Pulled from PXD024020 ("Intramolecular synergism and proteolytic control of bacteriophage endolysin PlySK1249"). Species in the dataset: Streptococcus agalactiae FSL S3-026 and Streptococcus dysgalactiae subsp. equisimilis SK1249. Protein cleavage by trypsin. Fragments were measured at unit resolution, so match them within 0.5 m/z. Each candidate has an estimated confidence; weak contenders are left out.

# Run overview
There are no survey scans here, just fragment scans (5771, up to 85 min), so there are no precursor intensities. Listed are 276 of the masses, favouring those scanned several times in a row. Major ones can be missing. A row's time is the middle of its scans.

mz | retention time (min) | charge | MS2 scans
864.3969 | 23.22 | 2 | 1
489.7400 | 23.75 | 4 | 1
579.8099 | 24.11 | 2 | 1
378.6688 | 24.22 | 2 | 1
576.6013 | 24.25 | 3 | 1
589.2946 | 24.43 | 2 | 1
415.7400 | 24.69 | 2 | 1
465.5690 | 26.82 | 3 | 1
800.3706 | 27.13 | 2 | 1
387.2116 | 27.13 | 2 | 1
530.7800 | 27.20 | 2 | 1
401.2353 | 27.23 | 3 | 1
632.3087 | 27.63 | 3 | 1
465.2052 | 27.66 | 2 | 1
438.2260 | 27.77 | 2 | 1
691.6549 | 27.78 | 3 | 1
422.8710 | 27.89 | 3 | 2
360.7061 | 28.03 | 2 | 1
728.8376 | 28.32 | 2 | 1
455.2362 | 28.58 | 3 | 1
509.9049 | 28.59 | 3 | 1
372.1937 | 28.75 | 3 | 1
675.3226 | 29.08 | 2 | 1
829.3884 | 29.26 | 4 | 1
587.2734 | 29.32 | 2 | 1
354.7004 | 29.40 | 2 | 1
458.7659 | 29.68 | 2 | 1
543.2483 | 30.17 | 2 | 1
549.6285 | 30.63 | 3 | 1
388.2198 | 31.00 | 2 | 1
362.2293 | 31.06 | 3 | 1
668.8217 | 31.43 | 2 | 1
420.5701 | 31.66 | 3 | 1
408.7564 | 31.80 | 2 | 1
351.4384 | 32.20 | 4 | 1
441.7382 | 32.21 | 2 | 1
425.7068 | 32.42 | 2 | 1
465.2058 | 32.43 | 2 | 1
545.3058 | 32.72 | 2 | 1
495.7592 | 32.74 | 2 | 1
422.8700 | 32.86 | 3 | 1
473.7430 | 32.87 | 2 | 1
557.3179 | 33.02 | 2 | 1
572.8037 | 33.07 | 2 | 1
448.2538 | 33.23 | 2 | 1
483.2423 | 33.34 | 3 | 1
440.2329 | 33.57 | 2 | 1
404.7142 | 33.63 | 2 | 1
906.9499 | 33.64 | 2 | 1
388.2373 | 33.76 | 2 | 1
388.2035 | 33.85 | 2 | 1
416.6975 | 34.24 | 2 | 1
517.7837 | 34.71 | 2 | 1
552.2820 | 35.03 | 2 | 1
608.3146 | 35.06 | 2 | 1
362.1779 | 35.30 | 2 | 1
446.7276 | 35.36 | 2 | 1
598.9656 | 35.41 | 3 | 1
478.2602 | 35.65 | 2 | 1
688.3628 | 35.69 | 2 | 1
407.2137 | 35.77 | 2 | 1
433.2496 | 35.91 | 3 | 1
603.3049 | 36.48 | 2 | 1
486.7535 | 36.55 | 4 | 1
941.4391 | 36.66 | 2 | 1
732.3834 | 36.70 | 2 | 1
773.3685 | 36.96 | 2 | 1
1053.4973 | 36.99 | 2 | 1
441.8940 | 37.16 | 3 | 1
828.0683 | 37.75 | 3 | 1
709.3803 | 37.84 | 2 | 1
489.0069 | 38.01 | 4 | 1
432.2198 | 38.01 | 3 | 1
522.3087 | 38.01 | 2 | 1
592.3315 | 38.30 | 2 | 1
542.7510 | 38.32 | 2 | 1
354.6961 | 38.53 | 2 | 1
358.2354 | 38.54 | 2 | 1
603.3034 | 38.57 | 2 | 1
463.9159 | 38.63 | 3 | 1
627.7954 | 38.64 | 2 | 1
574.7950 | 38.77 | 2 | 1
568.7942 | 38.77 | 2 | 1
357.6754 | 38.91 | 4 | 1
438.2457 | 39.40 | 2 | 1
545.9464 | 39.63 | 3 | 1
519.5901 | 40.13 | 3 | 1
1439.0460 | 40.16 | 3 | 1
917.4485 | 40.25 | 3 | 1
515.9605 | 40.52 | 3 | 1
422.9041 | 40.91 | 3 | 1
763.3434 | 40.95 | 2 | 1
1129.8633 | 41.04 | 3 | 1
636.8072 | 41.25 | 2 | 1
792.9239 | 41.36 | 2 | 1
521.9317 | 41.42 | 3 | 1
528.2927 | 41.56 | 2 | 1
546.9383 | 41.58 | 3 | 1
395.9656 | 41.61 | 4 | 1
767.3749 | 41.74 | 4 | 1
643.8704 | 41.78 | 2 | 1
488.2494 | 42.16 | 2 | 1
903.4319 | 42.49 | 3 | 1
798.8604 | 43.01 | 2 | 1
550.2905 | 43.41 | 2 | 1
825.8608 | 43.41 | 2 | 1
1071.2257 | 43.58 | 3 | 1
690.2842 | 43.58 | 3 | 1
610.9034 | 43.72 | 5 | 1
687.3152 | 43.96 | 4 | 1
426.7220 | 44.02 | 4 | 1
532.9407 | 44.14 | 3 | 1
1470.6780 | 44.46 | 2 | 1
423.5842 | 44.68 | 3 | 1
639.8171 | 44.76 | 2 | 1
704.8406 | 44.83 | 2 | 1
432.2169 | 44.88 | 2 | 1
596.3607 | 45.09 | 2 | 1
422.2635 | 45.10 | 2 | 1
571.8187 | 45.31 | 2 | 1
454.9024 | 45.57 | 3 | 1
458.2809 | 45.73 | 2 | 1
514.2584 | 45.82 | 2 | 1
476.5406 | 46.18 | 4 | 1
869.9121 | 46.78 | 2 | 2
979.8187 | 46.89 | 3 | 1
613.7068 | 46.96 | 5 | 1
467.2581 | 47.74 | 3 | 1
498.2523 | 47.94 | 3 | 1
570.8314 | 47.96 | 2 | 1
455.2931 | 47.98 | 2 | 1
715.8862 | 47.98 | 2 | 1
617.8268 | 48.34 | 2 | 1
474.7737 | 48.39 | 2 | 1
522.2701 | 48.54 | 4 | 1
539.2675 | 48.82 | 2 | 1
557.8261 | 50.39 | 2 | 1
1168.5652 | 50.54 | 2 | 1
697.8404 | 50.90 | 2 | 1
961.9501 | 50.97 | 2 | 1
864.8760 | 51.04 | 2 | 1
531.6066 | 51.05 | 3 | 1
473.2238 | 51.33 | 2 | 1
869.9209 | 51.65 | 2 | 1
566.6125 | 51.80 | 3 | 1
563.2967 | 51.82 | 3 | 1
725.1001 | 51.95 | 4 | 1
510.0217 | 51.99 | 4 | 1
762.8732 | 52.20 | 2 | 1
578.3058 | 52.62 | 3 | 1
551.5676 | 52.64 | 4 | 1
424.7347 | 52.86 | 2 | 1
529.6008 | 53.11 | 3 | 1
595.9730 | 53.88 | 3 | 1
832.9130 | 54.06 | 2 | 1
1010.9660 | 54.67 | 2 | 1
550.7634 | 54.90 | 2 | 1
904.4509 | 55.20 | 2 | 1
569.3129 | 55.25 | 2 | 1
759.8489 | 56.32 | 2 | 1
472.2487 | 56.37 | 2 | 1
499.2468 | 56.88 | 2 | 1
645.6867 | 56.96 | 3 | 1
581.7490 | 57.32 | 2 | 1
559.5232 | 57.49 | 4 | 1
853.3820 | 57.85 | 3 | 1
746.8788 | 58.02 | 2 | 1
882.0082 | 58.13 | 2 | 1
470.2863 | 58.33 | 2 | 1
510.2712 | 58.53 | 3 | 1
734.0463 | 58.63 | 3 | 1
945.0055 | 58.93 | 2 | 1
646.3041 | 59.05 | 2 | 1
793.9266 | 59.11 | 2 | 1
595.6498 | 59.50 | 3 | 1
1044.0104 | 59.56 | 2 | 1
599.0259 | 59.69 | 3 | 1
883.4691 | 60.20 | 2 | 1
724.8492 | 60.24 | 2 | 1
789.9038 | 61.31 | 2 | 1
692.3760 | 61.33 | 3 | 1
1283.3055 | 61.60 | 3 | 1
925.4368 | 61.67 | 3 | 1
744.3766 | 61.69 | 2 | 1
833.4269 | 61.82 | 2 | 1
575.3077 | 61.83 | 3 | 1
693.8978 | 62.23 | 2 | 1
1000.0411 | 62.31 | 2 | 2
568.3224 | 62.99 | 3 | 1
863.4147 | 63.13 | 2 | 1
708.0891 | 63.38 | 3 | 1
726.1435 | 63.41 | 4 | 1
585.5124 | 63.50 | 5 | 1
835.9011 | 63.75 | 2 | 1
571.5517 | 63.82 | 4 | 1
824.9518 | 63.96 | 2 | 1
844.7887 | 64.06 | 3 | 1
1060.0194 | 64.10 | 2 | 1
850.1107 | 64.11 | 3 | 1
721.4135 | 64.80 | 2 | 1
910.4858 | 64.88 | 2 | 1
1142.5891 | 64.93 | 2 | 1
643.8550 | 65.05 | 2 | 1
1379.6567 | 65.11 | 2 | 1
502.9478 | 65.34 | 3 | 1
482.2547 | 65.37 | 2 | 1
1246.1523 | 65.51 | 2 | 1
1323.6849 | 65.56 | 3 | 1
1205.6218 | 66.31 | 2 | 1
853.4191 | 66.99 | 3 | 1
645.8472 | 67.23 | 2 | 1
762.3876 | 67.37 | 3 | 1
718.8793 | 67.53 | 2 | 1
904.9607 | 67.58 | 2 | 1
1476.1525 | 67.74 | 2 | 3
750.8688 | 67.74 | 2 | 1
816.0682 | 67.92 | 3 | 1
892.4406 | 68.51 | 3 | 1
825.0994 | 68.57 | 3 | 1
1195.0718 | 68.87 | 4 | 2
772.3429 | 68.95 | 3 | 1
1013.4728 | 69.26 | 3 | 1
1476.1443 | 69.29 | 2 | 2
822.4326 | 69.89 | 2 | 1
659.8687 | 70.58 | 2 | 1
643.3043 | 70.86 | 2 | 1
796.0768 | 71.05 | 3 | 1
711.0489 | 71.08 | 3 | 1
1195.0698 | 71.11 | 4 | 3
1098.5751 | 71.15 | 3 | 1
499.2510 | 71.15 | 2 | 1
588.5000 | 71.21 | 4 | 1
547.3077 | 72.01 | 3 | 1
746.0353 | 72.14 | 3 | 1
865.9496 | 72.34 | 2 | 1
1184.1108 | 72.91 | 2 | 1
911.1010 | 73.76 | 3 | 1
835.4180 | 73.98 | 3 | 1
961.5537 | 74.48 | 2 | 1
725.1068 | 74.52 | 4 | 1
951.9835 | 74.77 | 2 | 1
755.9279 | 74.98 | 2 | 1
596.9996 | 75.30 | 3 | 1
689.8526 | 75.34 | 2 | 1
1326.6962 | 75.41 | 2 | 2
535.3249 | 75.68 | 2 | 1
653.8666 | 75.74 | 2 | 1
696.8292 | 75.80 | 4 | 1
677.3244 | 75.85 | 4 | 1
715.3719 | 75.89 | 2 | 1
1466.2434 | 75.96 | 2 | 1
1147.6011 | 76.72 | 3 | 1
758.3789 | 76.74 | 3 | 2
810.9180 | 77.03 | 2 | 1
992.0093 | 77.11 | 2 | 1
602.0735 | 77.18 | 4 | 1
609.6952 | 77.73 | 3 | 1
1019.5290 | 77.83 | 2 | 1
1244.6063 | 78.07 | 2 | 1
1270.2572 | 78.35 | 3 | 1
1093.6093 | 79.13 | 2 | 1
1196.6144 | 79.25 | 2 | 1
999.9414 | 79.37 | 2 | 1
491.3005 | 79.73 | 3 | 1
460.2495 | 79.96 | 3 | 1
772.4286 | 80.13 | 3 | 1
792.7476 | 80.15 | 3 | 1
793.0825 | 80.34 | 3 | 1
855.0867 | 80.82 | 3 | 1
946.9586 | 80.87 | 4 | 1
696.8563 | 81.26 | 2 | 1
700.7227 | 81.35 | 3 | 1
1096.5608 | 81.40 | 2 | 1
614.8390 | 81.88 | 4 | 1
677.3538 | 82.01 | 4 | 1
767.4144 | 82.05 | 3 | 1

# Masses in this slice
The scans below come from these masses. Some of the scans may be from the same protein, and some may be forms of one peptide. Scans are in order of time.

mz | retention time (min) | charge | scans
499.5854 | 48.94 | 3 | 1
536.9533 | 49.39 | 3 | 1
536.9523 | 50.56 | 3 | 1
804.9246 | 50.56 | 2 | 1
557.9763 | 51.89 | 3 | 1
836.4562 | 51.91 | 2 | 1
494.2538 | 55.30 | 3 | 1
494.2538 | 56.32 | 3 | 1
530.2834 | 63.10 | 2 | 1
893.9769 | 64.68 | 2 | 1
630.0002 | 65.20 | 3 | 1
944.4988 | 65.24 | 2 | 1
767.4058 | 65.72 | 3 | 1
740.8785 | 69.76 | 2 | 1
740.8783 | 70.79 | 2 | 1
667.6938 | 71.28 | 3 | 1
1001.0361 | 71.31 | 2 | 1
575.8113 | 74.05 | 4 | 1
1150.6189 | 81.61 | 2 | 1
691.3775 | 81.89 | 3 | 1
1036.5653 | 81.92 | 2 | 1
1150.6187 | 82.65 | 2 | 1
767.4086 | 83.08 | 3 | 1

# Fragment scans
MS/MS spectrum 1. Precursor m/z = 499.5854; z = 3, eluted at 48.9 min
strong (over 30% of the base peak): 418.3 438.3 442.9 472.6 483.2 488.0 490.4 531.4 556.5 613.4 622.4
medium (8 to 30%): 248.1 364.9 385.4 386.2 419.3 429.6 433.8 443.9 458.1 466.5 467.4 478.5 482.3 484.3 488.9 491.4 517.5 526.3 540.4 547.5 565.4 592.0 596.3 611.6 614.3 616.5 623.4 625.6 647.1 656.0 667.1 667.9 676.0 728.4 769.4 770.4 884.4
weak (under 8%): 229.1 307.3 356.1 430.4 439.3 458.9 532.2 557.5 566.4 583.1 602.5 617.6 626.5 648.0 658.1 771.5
Matches:
1) VSQANIDM(+15.99)GFGITK (confidence 99%)
Protein: Protein B (P09879)
Fragment ions: y2 248.1 | b7(2+) 364.9 | y7(2+) 385.4 | y4 418.3 | y4 iso1 419.3 | b8(2+) 438.3 | y8(2+) 442.9 | b5-H2O 482.3 | b5-NH3 483.2 | b5-NH3 iso1 484.3 | b10-H2O(2+) 531.4 | b10(2+) 540.4 | y10(2+) 556.5 | y5 565.4 | y5 iso1 566.4 | y11(2+) 592.0 | b6-NH3 596.3 | b6 613.4 | b6 iso1 614.3 | b12-H2O(2+) 616.5 | y6 622.4 | y6 iso1 623.4 | b12(2+) 625.6 | y12(2+) 656.0 | b13(2+) 676.0 | b7 728.4 | y7 769.4 | y7 iso1 770.4 | y8 884.4

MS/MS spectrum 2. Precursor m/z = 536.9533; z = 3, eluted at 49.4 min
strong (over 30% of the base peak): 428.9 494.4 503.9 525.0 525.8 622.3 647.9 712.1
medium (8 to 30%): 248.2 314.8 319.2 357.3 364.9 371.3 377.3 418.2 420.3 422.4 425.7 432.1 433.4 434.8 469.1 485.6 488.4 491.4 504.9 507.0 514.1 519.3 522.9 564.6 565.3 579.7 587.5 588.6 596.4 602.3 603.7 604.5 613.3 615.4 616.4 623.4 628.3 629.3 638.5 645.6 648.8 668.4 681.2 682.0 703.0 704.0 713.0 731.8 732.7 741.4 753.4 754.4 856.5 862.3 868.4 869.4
Relative to scan 1, this peptide measures about 112.10 Da heavier. Shared peaks include scan 1's y2, y4, y5 and y6. Moved by the same mass, divided by the ion's charge: scan 1's b8(2+) to 494.4 (b9(2+) here), b10(2+) to 596.4 (b11(2+) here), b12(2+) to 681.2 (b13(2+) here), y11(2+) to 647.9 (y12(2+) here).
Matches:
1) KVSQANIDMGFGITK (confidence 99%)
Protein: Protein B (P09879)
Fragment ions: y2 248.2 | b6(2+) 314.8 | b7(2+) 371.3 | y7(2+) 377.3 | y4 418.2 | b8(2+) 428.9 | y8(2+) 434.8 | y9(2+) 491.4 | b9(2+) 494.4 | b10(2+) 522.9 | y5 565.3 | b11(2+) 596.4 | y6 622.3 | y6 iso1 623.4 | b6 628.3 | b6 iso1 629.3 | y12(2+) 647.9 | b13(2+) 681.2 | b14(2+) or y14-H2O(2+) 731.8 | b7 741.4 | y7 753.4 | y7 iso1 754.4 | y8 868.4 | y8 iso1 869.4

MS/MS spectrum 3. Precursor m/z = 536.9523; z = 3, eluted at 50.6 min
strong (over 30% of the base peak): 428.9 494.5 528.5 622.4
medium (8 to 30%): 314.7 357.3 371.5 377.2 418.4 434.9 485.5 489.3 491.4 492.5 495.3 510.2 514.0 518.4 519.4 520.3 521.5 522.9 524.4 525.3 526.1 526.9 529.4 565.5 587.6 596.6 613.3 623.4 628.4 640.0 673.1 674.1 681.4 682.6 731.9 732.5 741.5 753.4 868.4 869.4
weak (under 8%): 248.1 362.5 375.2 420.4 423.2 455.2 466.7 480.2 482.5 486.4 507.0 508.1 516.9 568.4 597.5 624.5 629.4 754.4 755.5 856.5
Same precursor as scan 2. Shared peaks include that scan's y4, y5, y6, y7, y7(2+), y8, y8(2+) and y9(2+).
Matches:
1) KVSQANIDMGFGITK (confidence 99%)
Protein: Protein B (P09879)
Fragment ions: y2 248.1 | b6(2+) 314.7 | b7(2+) 371.5 | y7(2+) 377.2 | y4 418.4 | b8(2+) 428.9 | y8(2+) 434.9 | y9(2+) 491.4 | b9(2+) 494.5 | b10(2+) 522.9 | y5 565.5 | b11(2+) 596.6 | y6 622.4 | y6 iso1 623.4 | b6 628.4 | b6 iso1 629.4 | b13(2+) 681.4 | b14(2+) or y14-H2O(2+) 731.9 | y7 753.4 | y7 iso1 754.4 | b8 856.5 | y8 868.4 | y8 iso1 869.4

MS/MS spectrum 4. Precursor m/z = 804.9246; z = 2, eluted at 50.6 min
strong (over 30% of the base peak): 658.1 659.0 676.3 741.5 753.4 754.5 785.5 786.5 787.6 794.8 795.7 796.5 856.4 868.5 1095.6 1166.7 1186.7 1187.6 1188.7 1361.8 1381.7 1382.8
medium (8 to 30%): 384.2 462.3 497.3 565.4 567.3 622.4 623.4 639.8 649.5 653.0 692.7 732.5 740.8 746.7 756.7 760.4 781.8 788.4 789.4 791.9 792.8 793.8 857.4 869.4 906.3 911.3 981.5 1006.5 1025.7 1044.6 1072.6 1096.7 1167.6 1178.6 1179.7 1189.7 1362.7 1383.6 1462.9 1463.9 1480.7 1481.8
The same neutral mass as scan 3, in a different charge state and at about the same time. The peaks in common include scan 3's b8, y5, y6, y7 and y8.
Matches:
1) KVSQANIDMGFGITK (confidence 99%)
Protein: Protein B (P09879)
Fragment ions: b5-NH3 497.3 | y5 565.4 | y6 622.4 | b7 741.5 | y7 753.4 | y7 iso1 754.5 | p-H2O(2+) 795.7 | b8 856.4 | b8 iso1 857.4 | y8 868.5 | y8 iso1 869.4 | y9 981.5 | b10 1044.6 | y10 1095.6 | y10 iso1 1096.7 | y11 1166.7 | y11 iso1 1167.6 | b13 1361.8 | b13 iso1 1362.7 | y13 1381.7 | y13 iso1 1382.8 | y14 1480.7 | y14 iso1 1481.8

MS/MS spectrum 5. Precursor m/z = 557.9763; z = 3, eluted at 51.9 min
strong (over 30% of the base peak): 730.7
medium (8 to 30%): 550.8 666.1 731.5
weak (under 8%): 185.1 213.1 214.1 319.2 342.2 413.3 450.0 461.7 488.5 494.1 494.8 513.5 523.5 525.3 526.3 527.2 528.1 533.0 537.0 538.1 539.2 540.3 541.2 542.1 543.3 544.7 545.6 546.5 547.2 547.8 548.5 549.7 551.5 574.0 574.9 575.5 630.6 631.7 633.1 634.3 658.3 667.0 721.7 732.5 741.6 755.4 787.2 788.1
Matches:
1) VIEAITFSTQHLANK (confidence 99%)
Protein: Protein B (P09879)
Fragment ions: a2 185.1 | b2 213.1 | y9(2+) 523.5 | y10(2+) 574.0 | y11(2+) 630.6 | y12(2+) 666.1 | y13(2+) 730.7 | y14(2+) 787.2

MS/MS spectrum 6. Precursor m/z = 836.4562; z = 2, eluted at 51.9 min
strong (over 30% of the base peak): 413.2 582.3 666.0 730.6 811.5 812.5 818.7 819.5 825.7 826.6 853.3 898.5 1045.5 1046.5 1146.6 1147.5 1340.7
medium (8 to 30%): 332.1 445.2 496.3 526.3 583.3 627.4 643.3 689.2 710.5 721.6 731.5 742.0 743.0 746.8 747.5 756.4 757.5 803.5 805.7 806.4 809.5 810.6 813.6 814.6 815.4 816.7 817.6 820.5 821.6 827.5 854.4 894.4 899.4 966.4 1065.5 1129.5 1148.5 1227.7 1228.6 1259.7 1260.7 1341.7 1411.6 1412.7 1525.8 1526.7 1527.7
Matches:
1) VIEAITFSTQHLANK (confidence 99%)
Protein: Protein B (P09879)
Fragment ions: y3 332.1 | b4 413.2 | y4 445.2 | b5 526.3 | y5 582.3 | y5 iso1 583.3 | b6 627.4 | y12(2+) 666.0 | y13(2+) 730.6 | b7-H2O 756.4 | b7-H2O iso1 757.5 | y7 811.5 | y8 898.5 | y8 iso1 899.4 | y9 1045.5 | y9 iso1 1046.5 | y10-NH3 1129.5 | y10 1146.6 | y10 iso1 1147.5 | b11 1227.7 | b11 iso1 1228.6 | y11 1259.7 | y11 iso1 1260.7 | b12 1340.7 | b12 iso1 1341.7 | b13 1411.6 | b13 iso1 1412.7 | b14 1525.8

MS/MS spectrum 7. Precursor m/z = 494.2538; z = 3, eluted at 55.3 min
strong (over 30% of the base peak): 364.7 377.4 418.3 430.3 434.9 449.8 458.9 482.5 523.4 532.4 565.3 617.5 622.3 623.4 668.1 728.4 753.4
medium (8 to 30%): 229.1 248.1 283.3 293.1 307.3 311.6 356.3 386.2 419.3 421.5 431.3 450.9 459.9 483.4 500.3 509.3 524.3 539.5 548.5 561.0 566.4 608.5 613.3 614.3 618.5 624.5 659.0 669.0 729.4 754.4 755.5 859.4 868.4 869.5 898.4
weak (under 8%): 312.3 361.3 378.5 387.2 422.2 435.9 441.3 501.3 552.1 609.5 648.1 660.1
Against scan 1, this peptide measures about 15.99 Da lighter. The peaks in common include that scan's b6, b7, b7(2+), y2, y4, y5 and y6. Shifted by that mass, divided by the ion's charge: that scan's b8(2+) to 430.3, b10(2+) to 532.4, b12(2+) to 617.5, b13(2+) to 668.1, y7 to 753.4.
Matches:
1) VSQANIDMGFGITK (confidence 99%)
Protein: Protein B (P09879)
Fragment ions: y2 248.1 | y5(2+) 283.3 | y3 361.3 | b7(2+) 364.7 | y7(2+) 377.4 | b4 386.2 | y4 418.3 | y4 iso1 419.3 | b8(2+) 430.3 | y8(2+) 434.9 | b9-H2O(2+) 449.8 | b9(2+) 458.9 | b5 500.3 | b5 iso1 501.3 | b10-H2O(2+) 523.4 | b10(2+) 532.4 | y10(2+) 548.5 | b11(2+) 561.0 | y5 565.3 | y5 iso1 566.4 | b12-H2O(2+) 608.5 | b6 613.3 | b6 iso1 614.3 | b12(2+) 617.5 | y6 622.3 | y6 iso1 623.4 | y12(2+) 648.1 | b13-H2O(2+) 659.0 | b13(2+) 668.1 | b7 728.4 | b7 iso1 729.4 | y7 753.4 | y7 iso1 754.4 | b8 859.4 | y8 868.4 | y8 iso1 869.5 | b9-H2O 898.4

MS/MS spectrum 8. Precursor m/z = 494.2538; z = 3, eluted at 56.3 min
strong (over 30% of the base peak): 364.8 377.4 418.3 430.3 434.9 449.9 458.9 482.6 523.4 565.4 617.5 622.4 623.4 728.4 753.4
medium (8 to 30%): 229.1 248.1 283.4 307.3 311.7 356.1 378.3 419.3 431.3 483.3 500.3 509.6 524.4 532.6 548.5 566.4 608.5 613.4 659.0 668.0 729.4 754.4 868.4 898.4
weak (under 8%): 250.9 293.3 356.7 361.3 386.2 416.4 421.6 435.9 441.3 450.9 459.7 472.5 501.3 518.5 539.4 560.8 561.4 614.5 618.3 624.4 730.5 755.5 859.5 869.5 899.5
The same precursor as scan 7. The peaks in common include scan 7's y5, y5(2+), y6, y7, y7(2+), y8, y8(2+) and y10(2+).
Matches:
1) VSQANIDMGFGITK (confidence 99%)
Protein: Protein B (P09879)
Fragment ions: y2 248.1 | y5(2+) 283.4 | y6(2+) 311.7 | y3 361.3 | b7(2+) 364.8 | y7(2+) 377.4 | b4 386.2 | y4 418.3 | y4 iso1 419.3 | b8(2+) 430.3 | y8(2+) 434.9 | b9-H2O(2+) 449.9 | b9(2+) 458.9 | b5 500.3 | b5 iso1 501.3 | b10-H2O(2+) 523.4 | b10(2+) 532.6 | y10(2+) 548.5 | b11(2+) 560.8 | y5 565.4 | y5 iso1 566.4 | b12-H2O(2+) 608.5 | b6 613.4 | b6 iso1 614.5 | b12(2+) 617.5 | y6 622.4 | y6 iso1 623.4 | b13-H2O(2+) 659.0 | b13(2+) 668.0 | b7 728.4 | b7 iso1 729.4 | y7 753.4 | y7 iso1 754.4 | b8 859.5 | y8 868.4 | y8 iso1 869.5 | b9-H2O 898.4

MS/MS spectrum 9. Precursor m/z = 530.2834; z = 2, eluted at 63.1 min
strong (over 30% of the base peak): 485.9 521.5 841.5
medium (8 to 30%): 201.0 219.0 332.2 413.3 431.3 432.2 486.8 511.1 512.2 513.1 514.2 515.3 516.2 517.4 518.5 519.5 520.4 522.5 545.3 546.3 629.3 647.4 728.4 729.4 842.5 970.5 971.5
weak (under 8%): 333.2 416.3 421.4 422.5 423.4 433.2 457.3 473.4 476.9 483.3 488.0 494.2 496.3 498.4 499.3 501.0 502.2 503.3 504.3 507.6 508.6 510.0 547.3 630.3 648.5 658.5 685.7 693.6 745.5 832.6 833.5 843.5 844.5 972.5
Matches:
1) VEALTDVIEA (confidence 99%)
Protein: Protein B (P09879)
Fragment ions: y2-H2O or a2 201.0 | y2 219.0 | y3 332.2 | b4 413.3 | y4 431.3 | b5-H2O 496.3 | b5 514.2 | b5 iso1 515.3 | p-H2O(2+) 521.5 | y5 546.3 | y5 iso1 547.3 | b6 629.3 | b6 iso1 630.3 | y6 647.4 | y6 iso1 648.5 | b7 728.4 | b7 iso1 729.4 | b8 841.5 | b8 iso1 842.5 | b9 970.5 | b9 iso1 971.5

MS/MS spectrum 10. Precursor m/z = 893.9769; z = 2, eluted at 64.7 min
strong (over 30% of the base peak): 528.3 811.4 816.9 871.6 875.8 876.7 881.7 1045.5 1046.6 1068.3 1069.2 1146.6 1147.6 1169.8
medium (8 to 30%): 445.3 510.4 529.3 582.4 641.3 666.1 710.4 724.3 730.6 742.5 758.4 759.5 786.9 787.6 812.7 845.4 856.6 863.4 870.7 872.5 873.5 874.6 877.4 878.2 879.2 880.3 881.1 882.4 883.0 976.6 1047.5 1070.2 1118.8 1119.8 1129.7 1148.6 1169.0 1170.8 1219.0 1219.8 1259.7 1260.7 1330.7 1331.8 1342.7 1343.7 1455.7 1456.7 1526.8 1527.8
Compared with scan 6, this peptide measures about 115.04 Da heavier. Shared peaks include that scan's y4, y5, y7, y9, y10, y11, y12(2+) and y13(2+). Shifted by that mass: scan 6's b4 to 528.3 (b5 here), b5 to 641.3 (b6 here), b6 to 742.5 (b7 here), b11 to 1342.7 (b12 here), b12 to 1455.7 (b13 here).
Matches:
1) DVIEAITFSTQHLANK (confidence 99%)
Protein: Protein B (P09879)
Fragment ions: y4 445.3 | b5 528.3 | b5 iso1 529.3 | y5 582.4 | b6 641.3 | y12(2+) 666.1 | y6 710.4 | b7-H2O 724.3 | y13(2+) 730.6 | b7 742.5 | y7 811.4 | b9 976.6 | y9 1045.5 | y9 iso1 1046.6 | y10 1146.6 | y10 iso1 1147.6 | y11 1259.7 | y11 iso1 1260.7 | y12 1330.7 | y12 iso1 1331.8 | b12 1342.7 | b12 iso1 1343.7 | b13 1455.7 | b13 iso1 1456.7 | b14 1526.8 | b14 iso1 1527.8

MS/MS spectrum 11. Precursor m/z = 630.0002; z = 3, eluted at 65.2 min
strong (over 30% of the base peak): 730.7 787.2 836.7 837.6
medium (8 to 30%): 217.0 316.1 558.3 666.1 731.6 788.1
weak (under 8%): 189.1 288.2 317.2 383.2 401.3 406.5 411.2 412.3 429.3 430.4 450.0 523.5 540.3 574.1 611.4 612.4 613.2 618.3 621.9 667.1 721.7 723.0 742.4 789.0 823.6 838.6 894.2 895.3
Compared with scan 5, this peptide measures about 216.07 Da heavier. Recurring here: that scan's y9(2+), y10(2+), y12(2+), y13(2+) and y14(2+). Moved by the same mass: scan 5's b2 to 429.3 (b4 here).
Matches:
1) TDVIEAITFSTQHLANK (confidence 99%)
Protein: Protein B (P09879)
Fragment ions: b2 217.0 | b3 316.1 | y10(3+) 383.2 | y7(2+) 406.5 | b4-H2O 411.2 | b4 429.3 | b4 iso1 430.4 | y9(2+) 523.5 | b5 558.3 | y10(2+) 574.1 | y12(2+) 666.1 | y13(2+) 730.7 | y14(2+) 787.2 | y15(2+) 836.7 | y16(2+) 894.2

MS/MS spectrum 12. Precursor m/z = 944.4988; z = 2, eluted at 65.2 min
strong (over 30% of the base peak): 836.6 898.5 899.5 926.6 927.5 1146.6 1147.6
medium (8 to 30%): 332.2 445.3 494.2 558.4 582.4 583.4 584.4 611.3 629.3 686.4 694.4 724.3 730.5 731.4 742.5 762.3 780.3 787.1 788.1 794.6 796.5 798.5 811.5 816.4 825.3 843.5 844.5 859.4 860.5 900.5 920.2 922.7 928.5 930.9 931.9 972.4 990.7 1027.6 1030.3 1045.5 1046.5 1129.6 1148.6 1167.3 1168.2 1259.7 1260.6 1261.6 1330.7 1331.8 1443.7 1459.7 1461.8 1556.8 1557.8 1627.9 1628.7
The same neutral mass as scan 11, in a different charge state and at about the same time. Recurring here: that scan's b5, y13(2+), y14(2+) and y15(2+).
Matches:
1) TDVIEAITFSTQHLANK (confidence 99%)
Protein: Protein B (P09879)
Fragment ions: y3 332.2 | y4 445.3 | b5 558.4 | y5 582.4 | y5 iso1 583.4 | b6-H2O 611.3 | b6 629.3 | b7-H2O 724.3 | y13(2+) 730.5 | b7 742.5 | y14(2+) 787.1 | y7 811.5 | b8-H2O 825.3 | y15(2+) 836.6 | b8 843.5 | b8 iso1 844.5 | y8 898.5 | y8 iso1 899.5 | b9-H2O 972.4 | y9-H2O 1027.6 | y9 1045.5 | y10 1146.6 | y10 iso1 1147.6 | y11 1259.7 | y12 1330.7 | y12 iso1 1331.8 | b13 1443.7 | y13 1459.7 | b14 1556.8 | b14 iso1 1557.8 | b15 1627.9 | b15 iso1 1628.7

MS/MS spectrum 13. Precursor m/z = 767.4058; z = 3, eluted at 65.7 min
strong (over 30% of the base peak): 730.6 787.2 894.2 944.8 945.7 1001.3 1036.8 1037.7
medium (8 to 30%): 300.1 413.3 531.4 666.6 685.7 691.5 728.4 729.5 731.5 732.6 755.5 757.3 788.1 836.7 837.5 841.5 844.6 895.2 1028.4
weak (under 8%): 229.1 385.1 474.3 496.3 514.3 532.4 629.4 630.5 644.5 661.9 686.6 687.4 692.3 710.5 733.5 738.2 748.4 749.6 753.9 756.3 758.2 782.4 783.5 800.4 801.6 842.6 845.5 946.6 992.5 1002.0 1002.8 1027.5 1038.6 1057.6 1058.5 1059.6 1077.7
Relative to scan 12, the neutral mass is about 412.21 Da heavier. The peaks in common include that scan's y13(2+), y14(2+) and y15(2+).
Matches:
1) VEALTDVIEAITFSTQHLANK (confidence 99%)
Protein: Protein B (P09879)
Fragment ions: b2 229.1 | b3 300.1 | b4 413.3 | b5-H2O 496.3 | b5 514.3 | b6 629.4 | y11(2+) 630.5 | y19(3+) 691.5 | b7 728.4 | b7 iso1 729.5 | y13(2+) 730.6 | y14(2+) 787.2 | y15(2+) 836.7 | b8 841.5 | b8 iso1 842.6 | y16(2+) 894.2 | y17(2+) 944.8 | y18(2+) 1001.3 | y19(2+) 1036.8 | b20(2+) 1077.7

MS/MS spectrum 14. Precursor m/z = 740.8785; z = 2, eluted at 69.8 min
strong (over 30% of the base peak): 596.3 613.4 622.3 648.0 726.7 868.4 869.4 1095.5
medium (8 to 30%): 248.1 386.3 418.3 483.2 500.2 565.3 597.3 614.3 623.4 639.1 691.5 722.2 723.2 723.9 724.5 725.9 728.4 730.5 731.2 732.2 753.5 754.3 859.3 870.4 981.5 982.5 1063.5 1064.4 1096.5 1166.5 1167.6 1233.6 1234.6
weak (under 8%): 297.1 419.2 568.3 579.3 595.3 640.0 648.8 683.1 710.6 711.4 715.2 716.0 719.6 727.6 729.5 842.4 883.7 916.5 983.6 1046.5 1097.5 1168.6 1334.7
Same neutral mass as scan 7, at another charge, but 14 min later. Recurring here: scan 7's b8, y2, y4, y5, y6, y7, y8 and y12(2+).
Matches:
1) VSQANIDMGFGITK (confidence 99%)
Protein: Protein B (P09879)
Fragment ions: y2 248.1 | b3-H2O 297.1 | b4 386.3 | y4 418.3 | y4 iso1 419.2 | b5-NH3 483.2 | b5 500.2 | y5 565.3 | b6-H2O 595.3 | b6-NH3 596.3 | b6-NH3 iso1 597.3 | b6 613.4 | b6 iso1 614.3 | y6 622.3 | y6 iso1 623.4 | y12(2+) 648.0 | y13(2+) 691.5 | b7-NH3 711.4 | b7 728.4 | b7 iso1 729.5 | p-H2O(2+) 732.2 | y7 753.5 | y7 iso1 754.3 | b8-NH3 842.4 | b8 859.3 | y8 868.4 | y8 iso1 869.4 | b9 916.5 | y9 981.5 | y9 iso1 982.5 | b10-NH3 1046.5 | b10 1063.5 | b10 iso1 1064.4 | y10 1095.5 | y10 iso1 1096.5 | y11 1166.5 | y11 iso1 1167.6 | b12 1233.6 | b12 iso1 1234.6 | b13 1334.7

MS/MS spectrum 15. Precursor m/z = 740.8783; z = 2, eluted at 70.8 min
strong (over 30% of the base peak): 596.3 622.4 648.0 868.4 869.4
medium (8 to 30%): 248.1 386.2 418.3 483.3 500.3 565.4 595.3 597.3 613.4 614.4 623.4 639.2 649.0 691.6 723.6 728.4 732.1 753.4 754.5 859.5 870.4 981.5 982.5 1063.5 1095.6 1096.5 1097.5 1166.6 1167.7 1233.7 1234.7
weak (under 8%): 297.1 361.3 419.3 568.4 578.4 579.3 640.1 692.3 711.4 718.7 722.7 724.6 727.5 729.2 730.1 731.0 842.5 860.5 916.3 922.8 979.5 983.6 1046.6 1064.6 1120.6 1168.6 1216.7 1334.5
Same precursor as scan 14. Shared peaks include scan 14's y6, y7, y8, y9, y10, y11, y12(2+) and y13(2+).
Matches:
1) VSQANIDMGFGITK (confidence 99%)
Protein: Protein B (P09879)
Fragment ions: y2 248.1 | b3-H2O 297.1 | y3 361.3 | b4 386.2 | y4 418.3 | y4 iso1 419.3 | b5-NH3 483.3 | b5 500.3 | y5 565.4 | b6-H2O 595.3 | b6-NH3 596.3 | b6-NH3 iso1 597.3 | b6 613.4 | b6 iso1 614.4 | y6 622.4 | y6 iso1 623.4 | y12(2+) 648.0 | y13(2+) 691.6 | b7-NH3 711.4 | b7 728.4 | b7 iso1 729.2 | p-H2O(2+) 732.1 | y7 753.4 | y7 iso1 754.5 | b8-NH3 842.5 | b8 859.5 | b8 iso1 860.5 | y8 868.4 | y8 iso1 869.4 | y9 981.5 | b10-NH3 1046.6 | b10 1063.5 | b10 iso1 1064.6 | y10 1095.6 | y10 iso1 1096.5 | b11 1120.6 | y11 1166.6 | y11 iso1 1167.7 | b12-NH3 1216.7 | b12 1233.7 | b12 iso1 1234.7 | b13 1334.5

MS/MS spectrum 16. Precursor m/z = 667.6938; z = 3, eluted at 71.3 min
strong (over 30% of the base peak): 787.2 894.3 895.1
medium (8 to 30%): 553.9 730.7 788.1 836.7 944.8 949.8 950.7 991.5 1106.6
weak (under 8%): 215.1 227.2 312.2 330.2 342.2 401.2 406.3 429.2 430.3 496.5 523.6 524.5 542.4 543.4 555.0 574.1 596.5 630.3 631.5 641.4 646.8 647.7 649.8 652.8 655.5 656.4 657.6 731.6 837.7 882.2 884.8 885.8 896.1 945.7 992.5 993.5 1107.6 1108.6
Compared with scan 12, the neutral mass is about 113.08 Da heavier. Shared peaks include scan 12's y13(2+), y14(2+) and y15(2+).
Matches:
1) LTDVIEAITFSTQHLANK (confidence 99%)
Protein: Protein B (P09879)
Fragment ions: b2 215.1 | a4 401.2 | b4 429.2 | b4 iso1 430.3 | y9(2+) 523.6 | b5 542.4 | b5 iso1 543.4 | y10(2+) 574.1 | y13(2+) 730.7 | y14(2+) 787.2 | y15(2+) 836.7 | y16(2+) 894.3 | y17(2+) 944.8

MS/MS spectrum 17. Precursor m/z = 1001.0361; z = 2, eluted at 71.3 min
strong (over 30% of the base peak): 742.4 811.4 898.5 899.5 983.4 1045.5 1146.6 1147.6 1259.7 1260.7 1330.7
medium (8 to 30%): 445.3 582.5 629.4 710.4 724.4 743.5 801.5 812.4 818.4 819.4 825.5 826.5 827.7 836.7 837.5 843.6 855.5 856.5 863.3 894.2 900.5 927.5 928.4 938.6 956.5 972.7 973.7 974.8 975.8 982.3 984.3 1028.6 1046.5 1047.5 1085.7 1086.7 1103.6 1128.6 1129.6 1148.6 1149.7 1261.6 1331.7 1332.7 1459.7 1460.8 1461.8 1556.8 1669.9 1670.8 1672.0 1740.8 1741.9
Against scan 12, this peptide measures about 113.07 Da heavier. The peaks in common include that scan's y7, y8, y9, y10, y11, y12, y13 and y15(2+). Shifted by that mass: that scan's b6 to 742.4 (b7 here), b7 to 855.5 (b8 here), b8 to 956.5 (b9 here), b13 to 1556.8 (b14 here), b14 to 1669.9 (b15 here).
Matches:
1) LTDVIEAITFSTQHLANK (confidence 99%)
Protein: Protein B (P09879)
Fragment ions: y4 445.3 | y5 582.5 | y6 710.4 | b7-H2O 724.4 | b7 742.4 | b7 iso1 743.5 | y7 811.4 | y7 iso1 812.4 | y15(2+) 836.7 | b8-H2O 837.5 | b8 855.5 | b8 iso1 856.5 | y16(2+) 894.2 | y8 898.5 | y8 iso1 899.5 | b9 956.5 | y9-NH3 1028.6 | y9 1045.5 | y9 iso1 1046.5 | b10-H2O 1085.7 | b10-H2O iso1 1086.7 | b10 1103.6 | y10-H2O 1128.6 | y10 1146.6 | y10 iso1 1147.6 | y11 1259.7 | y11 iso1 1260.7 | y12 1330.7 | y12 iso1 1331.7 | y13 1459.7 | y13 iso1 1460.8 | b14 1556.8 | b15 1669.9 | b15 iso1 1670.8 | y15 1672.0 | b16 1740.8 | b16 iso1 1741.9

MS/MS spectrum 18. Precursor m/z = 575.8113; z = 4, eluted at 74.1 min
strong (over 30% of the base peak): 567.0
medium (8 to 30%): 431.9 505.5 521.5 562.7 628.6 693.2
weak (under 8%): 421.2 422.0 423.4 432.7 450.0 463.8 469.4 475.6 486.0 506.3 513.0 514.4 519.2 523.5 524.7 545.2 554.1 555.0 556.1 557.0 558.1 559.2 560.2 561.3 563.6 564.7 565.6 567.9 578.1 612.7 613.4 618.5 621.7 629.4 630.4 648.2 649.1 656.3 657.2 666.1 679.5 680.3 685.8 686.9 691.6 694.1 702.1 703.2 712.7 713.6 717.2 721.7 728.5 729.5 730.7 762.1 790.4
Matches:
1) VEALTDVIEAITFSTQHLANK (confidence 90%)
Protein: Protein B (P09879)
Fragment ions: b5 514.4 | b10(2+) 521.5 | b12(2+) 628.6 | b13-H2O(2+) 693.2

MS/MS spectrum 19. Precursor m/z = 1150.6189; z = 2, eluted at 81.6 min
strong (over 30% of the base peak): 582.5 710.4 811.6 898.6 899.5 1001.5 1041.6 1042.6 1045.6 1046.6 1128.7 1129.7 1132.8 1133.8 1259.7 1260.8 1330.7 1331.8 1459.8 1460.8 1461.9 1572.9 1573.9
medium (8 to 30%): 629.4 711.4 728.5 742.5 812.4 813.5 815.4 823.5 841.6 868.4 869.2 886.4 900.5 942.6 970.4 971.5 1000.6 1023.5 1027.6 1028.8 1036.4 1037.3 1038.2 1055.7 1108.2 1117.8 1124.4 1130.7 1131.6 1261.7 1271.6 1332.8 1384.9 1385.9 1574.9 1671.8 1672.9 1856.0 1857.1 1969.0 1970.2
Same neutral mass as scan 13, at another charge, but 16 min later. The peaks in common include scan 13's b6, b7 and b8.
Matches:
1) VEALTDVIEAITFSTQHLANK (confidence 99%)
Protein: Protein B (P09879)
Fragment ions: y5 582.5 | b6 629.4 | y6 710.4 | y6 iso1 711.4 | b7 728.5 | y7 811.6 | y7 iso1 812.4 | b8-H2O 823.5 | b8 841.6 | y8 898.6 | y8 iso1 899.5 | a9 942.6 | b9 970.4 | b10-H2O 1023.5 | y9-H2O or y19-H2O(2+) 1027.6 | b10 1041.6 | b10 iso1 1042.6 | y9 1045.6 | y9 iso1 1046.6 | y11 1259.7 | y11 iso1 1260.8 | y12 1330.7 | y12 iso1 1331.8 | y13 1459.8 | y13 iso1 1460.8 | y14 1572.9 | y14 iso1 1573.9 | y15 1671.8 | y15 iso1 1672.9 | b17 1856.0 | b17 iso1 1857.1 | b18 1969.0 | b18 iso1 1970.2

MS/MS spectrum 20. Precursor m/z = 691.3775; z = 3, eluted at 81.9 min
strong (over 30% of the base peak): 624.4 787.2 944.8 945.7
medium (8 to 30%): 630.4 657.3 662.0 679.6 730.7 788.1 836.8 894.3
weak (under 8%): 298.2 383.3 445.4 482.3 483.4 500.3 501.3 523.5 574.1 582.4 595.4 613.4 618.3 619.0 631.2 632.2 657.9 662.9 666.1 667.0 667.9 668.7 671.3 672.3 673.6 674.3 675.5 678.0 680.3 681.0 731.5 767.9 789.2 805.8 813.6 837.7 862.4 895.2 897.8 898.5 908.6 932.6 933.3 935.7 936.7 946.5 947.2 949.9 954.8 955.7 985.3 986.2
Relative to scan 16, this peptide measures about 71.05 Da heavier. Recurring here: that scan's y10(2+), y13(2+), y14(2+), y15(2+), y16(2+) and y17(2+). Shifted by that mass: that scan's b4 to 500.3 (b5 here).
Matches:
1) ALTDVIEAITFSTQHLANK (confidence 90%)
Protein: Protein B (P09879)
Fragment ions: b5-H2O 482.3 | b5-H2O iso1 483.4 | b5 500.3 | b5 iso1 501.3 | y10(2+) 574.1 | y11(2+) or y17(3+) 630.4 | y12-H2O(2+) or y12-NH3(2+) 657.3 | y18-H2O(3+) or y18-NH3(3+) 662.0 | y12(2+) 666.1 | y13(2+) 730.7 | y14(2+) 787.2 | y15(2+) 836.8 | y16(2+) 894.3 | y17(2+) 944.8

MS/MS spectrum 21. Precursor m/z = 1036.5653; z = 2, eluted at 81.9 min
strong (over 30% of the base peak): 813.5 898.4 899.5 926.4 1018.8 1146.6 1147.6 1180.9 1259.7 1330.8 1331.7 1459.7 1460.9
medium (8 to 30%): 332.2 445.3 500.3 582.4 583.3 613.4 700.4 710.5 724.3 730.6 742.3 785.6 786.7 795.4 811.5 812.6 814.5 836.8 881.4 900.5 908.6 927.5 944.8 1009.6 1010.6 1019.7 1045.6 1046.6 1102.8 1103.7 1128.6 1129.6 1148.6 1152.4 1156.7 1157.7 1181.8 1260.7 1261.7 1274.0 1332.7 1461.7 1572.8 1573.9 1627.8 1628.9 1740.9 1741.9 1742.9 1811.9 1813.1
Same neutral mass as scan 20, in a different charge state and at about the same time. Recurring here: that scan's b5, y13(2+) and y17(2+).
Matches:
1) ALTDVIEAITFSTQHLANK (confidence 90%)
Protein: Protein B (P09879)
Fragment ions: y3 332.2 | y4 445.3 | b5 500.3 | y5 582.4 | b6 613.4 | y6 710.5 | b7-H2O 724.3 | y13(2+) 730.6 | b7 742.3 | b8-H2O 795.4 | y7 811.5 | y7 iso1 812.6 | b8 813.5 | b8 iso1 814.5 | y8-NH3 881.4 | y8 898.4 | y8 iso1 899.5 | b9 926.4 | b9 iso1 927.5 | y17(2+) 944.8 | b10-H2O 1009.6 | b10-H2O iso1 1010.6 | y9 1045.6 | y9 iso1 1046.6 | y10-H2O 1128.6 | y10-NH3 1129.6 | y10 1146.6 | y10 iso1 1147.6 | b11-H2O 1156.7 | b11-H2O iso1 1157.7 | y11 1259.7 | y11 iso1 1260.7 | b12 1261.7 | y12 1330.8 | y12 iso1 1331.7 | y13 1459.7 | y13 iso1 1460.9 | y14 1572.8 | y14 iso1 1573.9 | b15 1627.8 | b15 iso1 1628.9 | b16 1740.9 | b16 iso1 1741.9 | b17 1811.9 | b17 iso1 1813.1

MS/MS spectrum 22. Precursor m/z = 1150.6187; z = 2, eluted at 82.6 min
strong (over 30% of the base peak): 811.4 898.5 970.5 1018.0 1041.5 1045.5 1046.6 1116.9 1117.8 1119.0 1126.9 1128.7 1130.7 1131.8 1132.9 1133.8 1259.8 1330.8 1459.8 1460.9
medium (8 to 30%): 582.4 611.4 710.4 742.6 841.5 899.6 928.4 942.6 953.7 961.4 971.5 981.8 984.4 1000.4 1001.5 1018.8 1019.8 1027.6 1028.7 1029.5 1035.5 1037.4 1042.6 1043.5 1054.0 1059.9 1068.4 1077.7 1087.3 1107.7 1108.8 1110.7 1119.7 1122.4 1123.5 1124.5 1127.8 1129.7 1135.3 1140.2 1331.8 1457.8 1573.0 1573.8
Same precursor as scan 19. Shared peaks include that scan's y5, y6, y7, y8, y9, y11, y12 and y13.
Matches:
1) VEALTDVIEAITFSTQHLANK (confidence 99%)
Protein: Protein B (P09879)
Fragment ions: y5 582.4 | b6-H2O 611.4 | y6 710.4 | y7 811.4 | b8 841.5 | y8 898.5 | y8 iso1 899.6 | a9 942.6 | b9 970.5 | b9 iso1 971.5 | y9-H2O or y19-H2O(2+) 1027.6 | b10 1041.5 | b10 iso1 1042.6 | y9 1045.5 | y9 iso1 1046.6 | y11 1259.8 | y12 1330.8 | y12 iso1 1331.8 | y13 1459.8 | y14 or b15-H2O 1573.0

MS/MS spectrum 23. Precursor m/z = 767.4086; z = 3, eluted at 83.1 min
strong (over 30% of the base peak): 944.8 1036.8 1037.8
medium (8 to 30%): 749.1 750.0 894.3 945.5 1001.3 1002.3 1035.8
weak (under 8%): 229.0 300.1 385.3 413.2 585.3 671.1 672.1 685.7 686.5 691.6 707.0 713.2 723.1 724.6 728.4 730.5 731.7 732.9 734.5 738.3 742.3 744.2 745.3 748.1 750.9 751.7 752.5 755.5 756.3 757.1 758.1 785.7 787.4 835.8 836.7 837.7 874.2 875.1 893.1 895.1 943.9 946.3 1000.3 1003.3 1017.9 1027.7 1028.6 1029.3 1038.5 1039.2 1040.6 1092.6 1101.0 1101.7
Same precursor as scan 13, but 17 min later. Shared peaks include scan 13's b2, b3, b4, y13(2+), y16(2+), y17(2+), y18(2+) and y19(2+).
Matches:
1) VEALTDVIEAITFSTQHLANK (confidence 90%)
Protein: Protein B (P09879)
Fragment ions: b2 229.0 | b3 300.1 | b4 413.2 | y13(2+) 730.5 | y16(2+) 894.3 | y17(2+) 944.8 | y18(2+) 1001.3 | y19(2+) 1036.8 | y20(2+) 1101.0

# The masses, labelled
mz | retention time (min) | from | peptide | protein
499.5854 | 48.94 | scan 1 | VSQANIDM(+15.99)GFGITK | Protein B (P09879)
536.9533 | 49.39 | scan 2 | KVSQANIDMGFGITK | Protein B (P09879)
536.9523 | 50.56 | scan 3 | KVSQANIDMGFGITK | Protein B (P09879)
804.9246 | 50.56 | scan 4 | KVSQANIDMGFGITK | Protein B (P09879)
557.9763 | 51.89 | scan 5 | VIEAITFSTQHLANK | Protein B (P09879)
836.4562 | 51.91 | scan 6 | VIEAITFSTQHLANK | Protein B (P09879)
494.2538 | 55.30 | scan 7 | VSQANIDMGFGITK | Protein B (P09879)
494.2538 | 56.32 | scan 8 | VSQANIDMGFGITK | Protein B (P09879)
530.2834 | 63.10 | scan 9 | VEALTDVIEA | Protein B (P09879)
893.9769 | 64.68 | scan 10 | DVIEAITFSTQHLANK | Protein B (P09879)
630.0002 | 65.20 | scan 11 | TDVIEAITFSTQHLANK | Protein B (P09879)
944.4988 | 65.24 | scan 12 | TDVIEAITFSTQHLANK | Protein B (P09879)
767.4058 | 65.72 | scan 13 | VEALTDVIEAITFSTQHLANK | Protein B (P09879)
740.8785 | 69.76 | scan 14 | VSQANIDMGFGITK | Protein B (P09879)
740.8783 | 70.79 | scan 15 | VSQANIDMGFGITK | Protein B (P09879)
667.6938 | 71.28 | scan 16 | LTDVIEAITFSTQHLANK | Protein B (P09879)
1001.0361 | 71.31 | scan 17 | LTDVIEAITFSTQHLANK | Protein B (P09879)
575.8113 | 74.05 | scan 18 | VEALTDVIEAITFSTQHLANK | Protein B (P09879)
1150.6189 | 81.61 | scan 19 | VEALTDVIEAITFSTQHLANK | Protein B (P09879)
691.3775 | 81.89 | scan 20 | ALTDVIEAITFSTQHLANK | Protein B (P09879)
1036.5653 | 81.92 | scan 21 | ALTDVIEAITFSTQHLANK | Protein B (P09879)
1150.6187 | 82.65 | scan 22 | VEALTDVIEAITFSTQHLANK | Protein B (P09879)
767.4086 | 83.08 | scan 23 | VEALTDVIEAITFSTQHLANK | Protein B (P09879)

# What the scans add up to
- Scans 1, 2, 3, 4, 5, 6, 7, 8, 9, 10, 11, 12, 13, 14, 15, 16, 17, 18, 19, 20, 21, 22 and 23: 9 peptides of Protein B (P09879). These scans cover residues 79-113 of its 226 residues.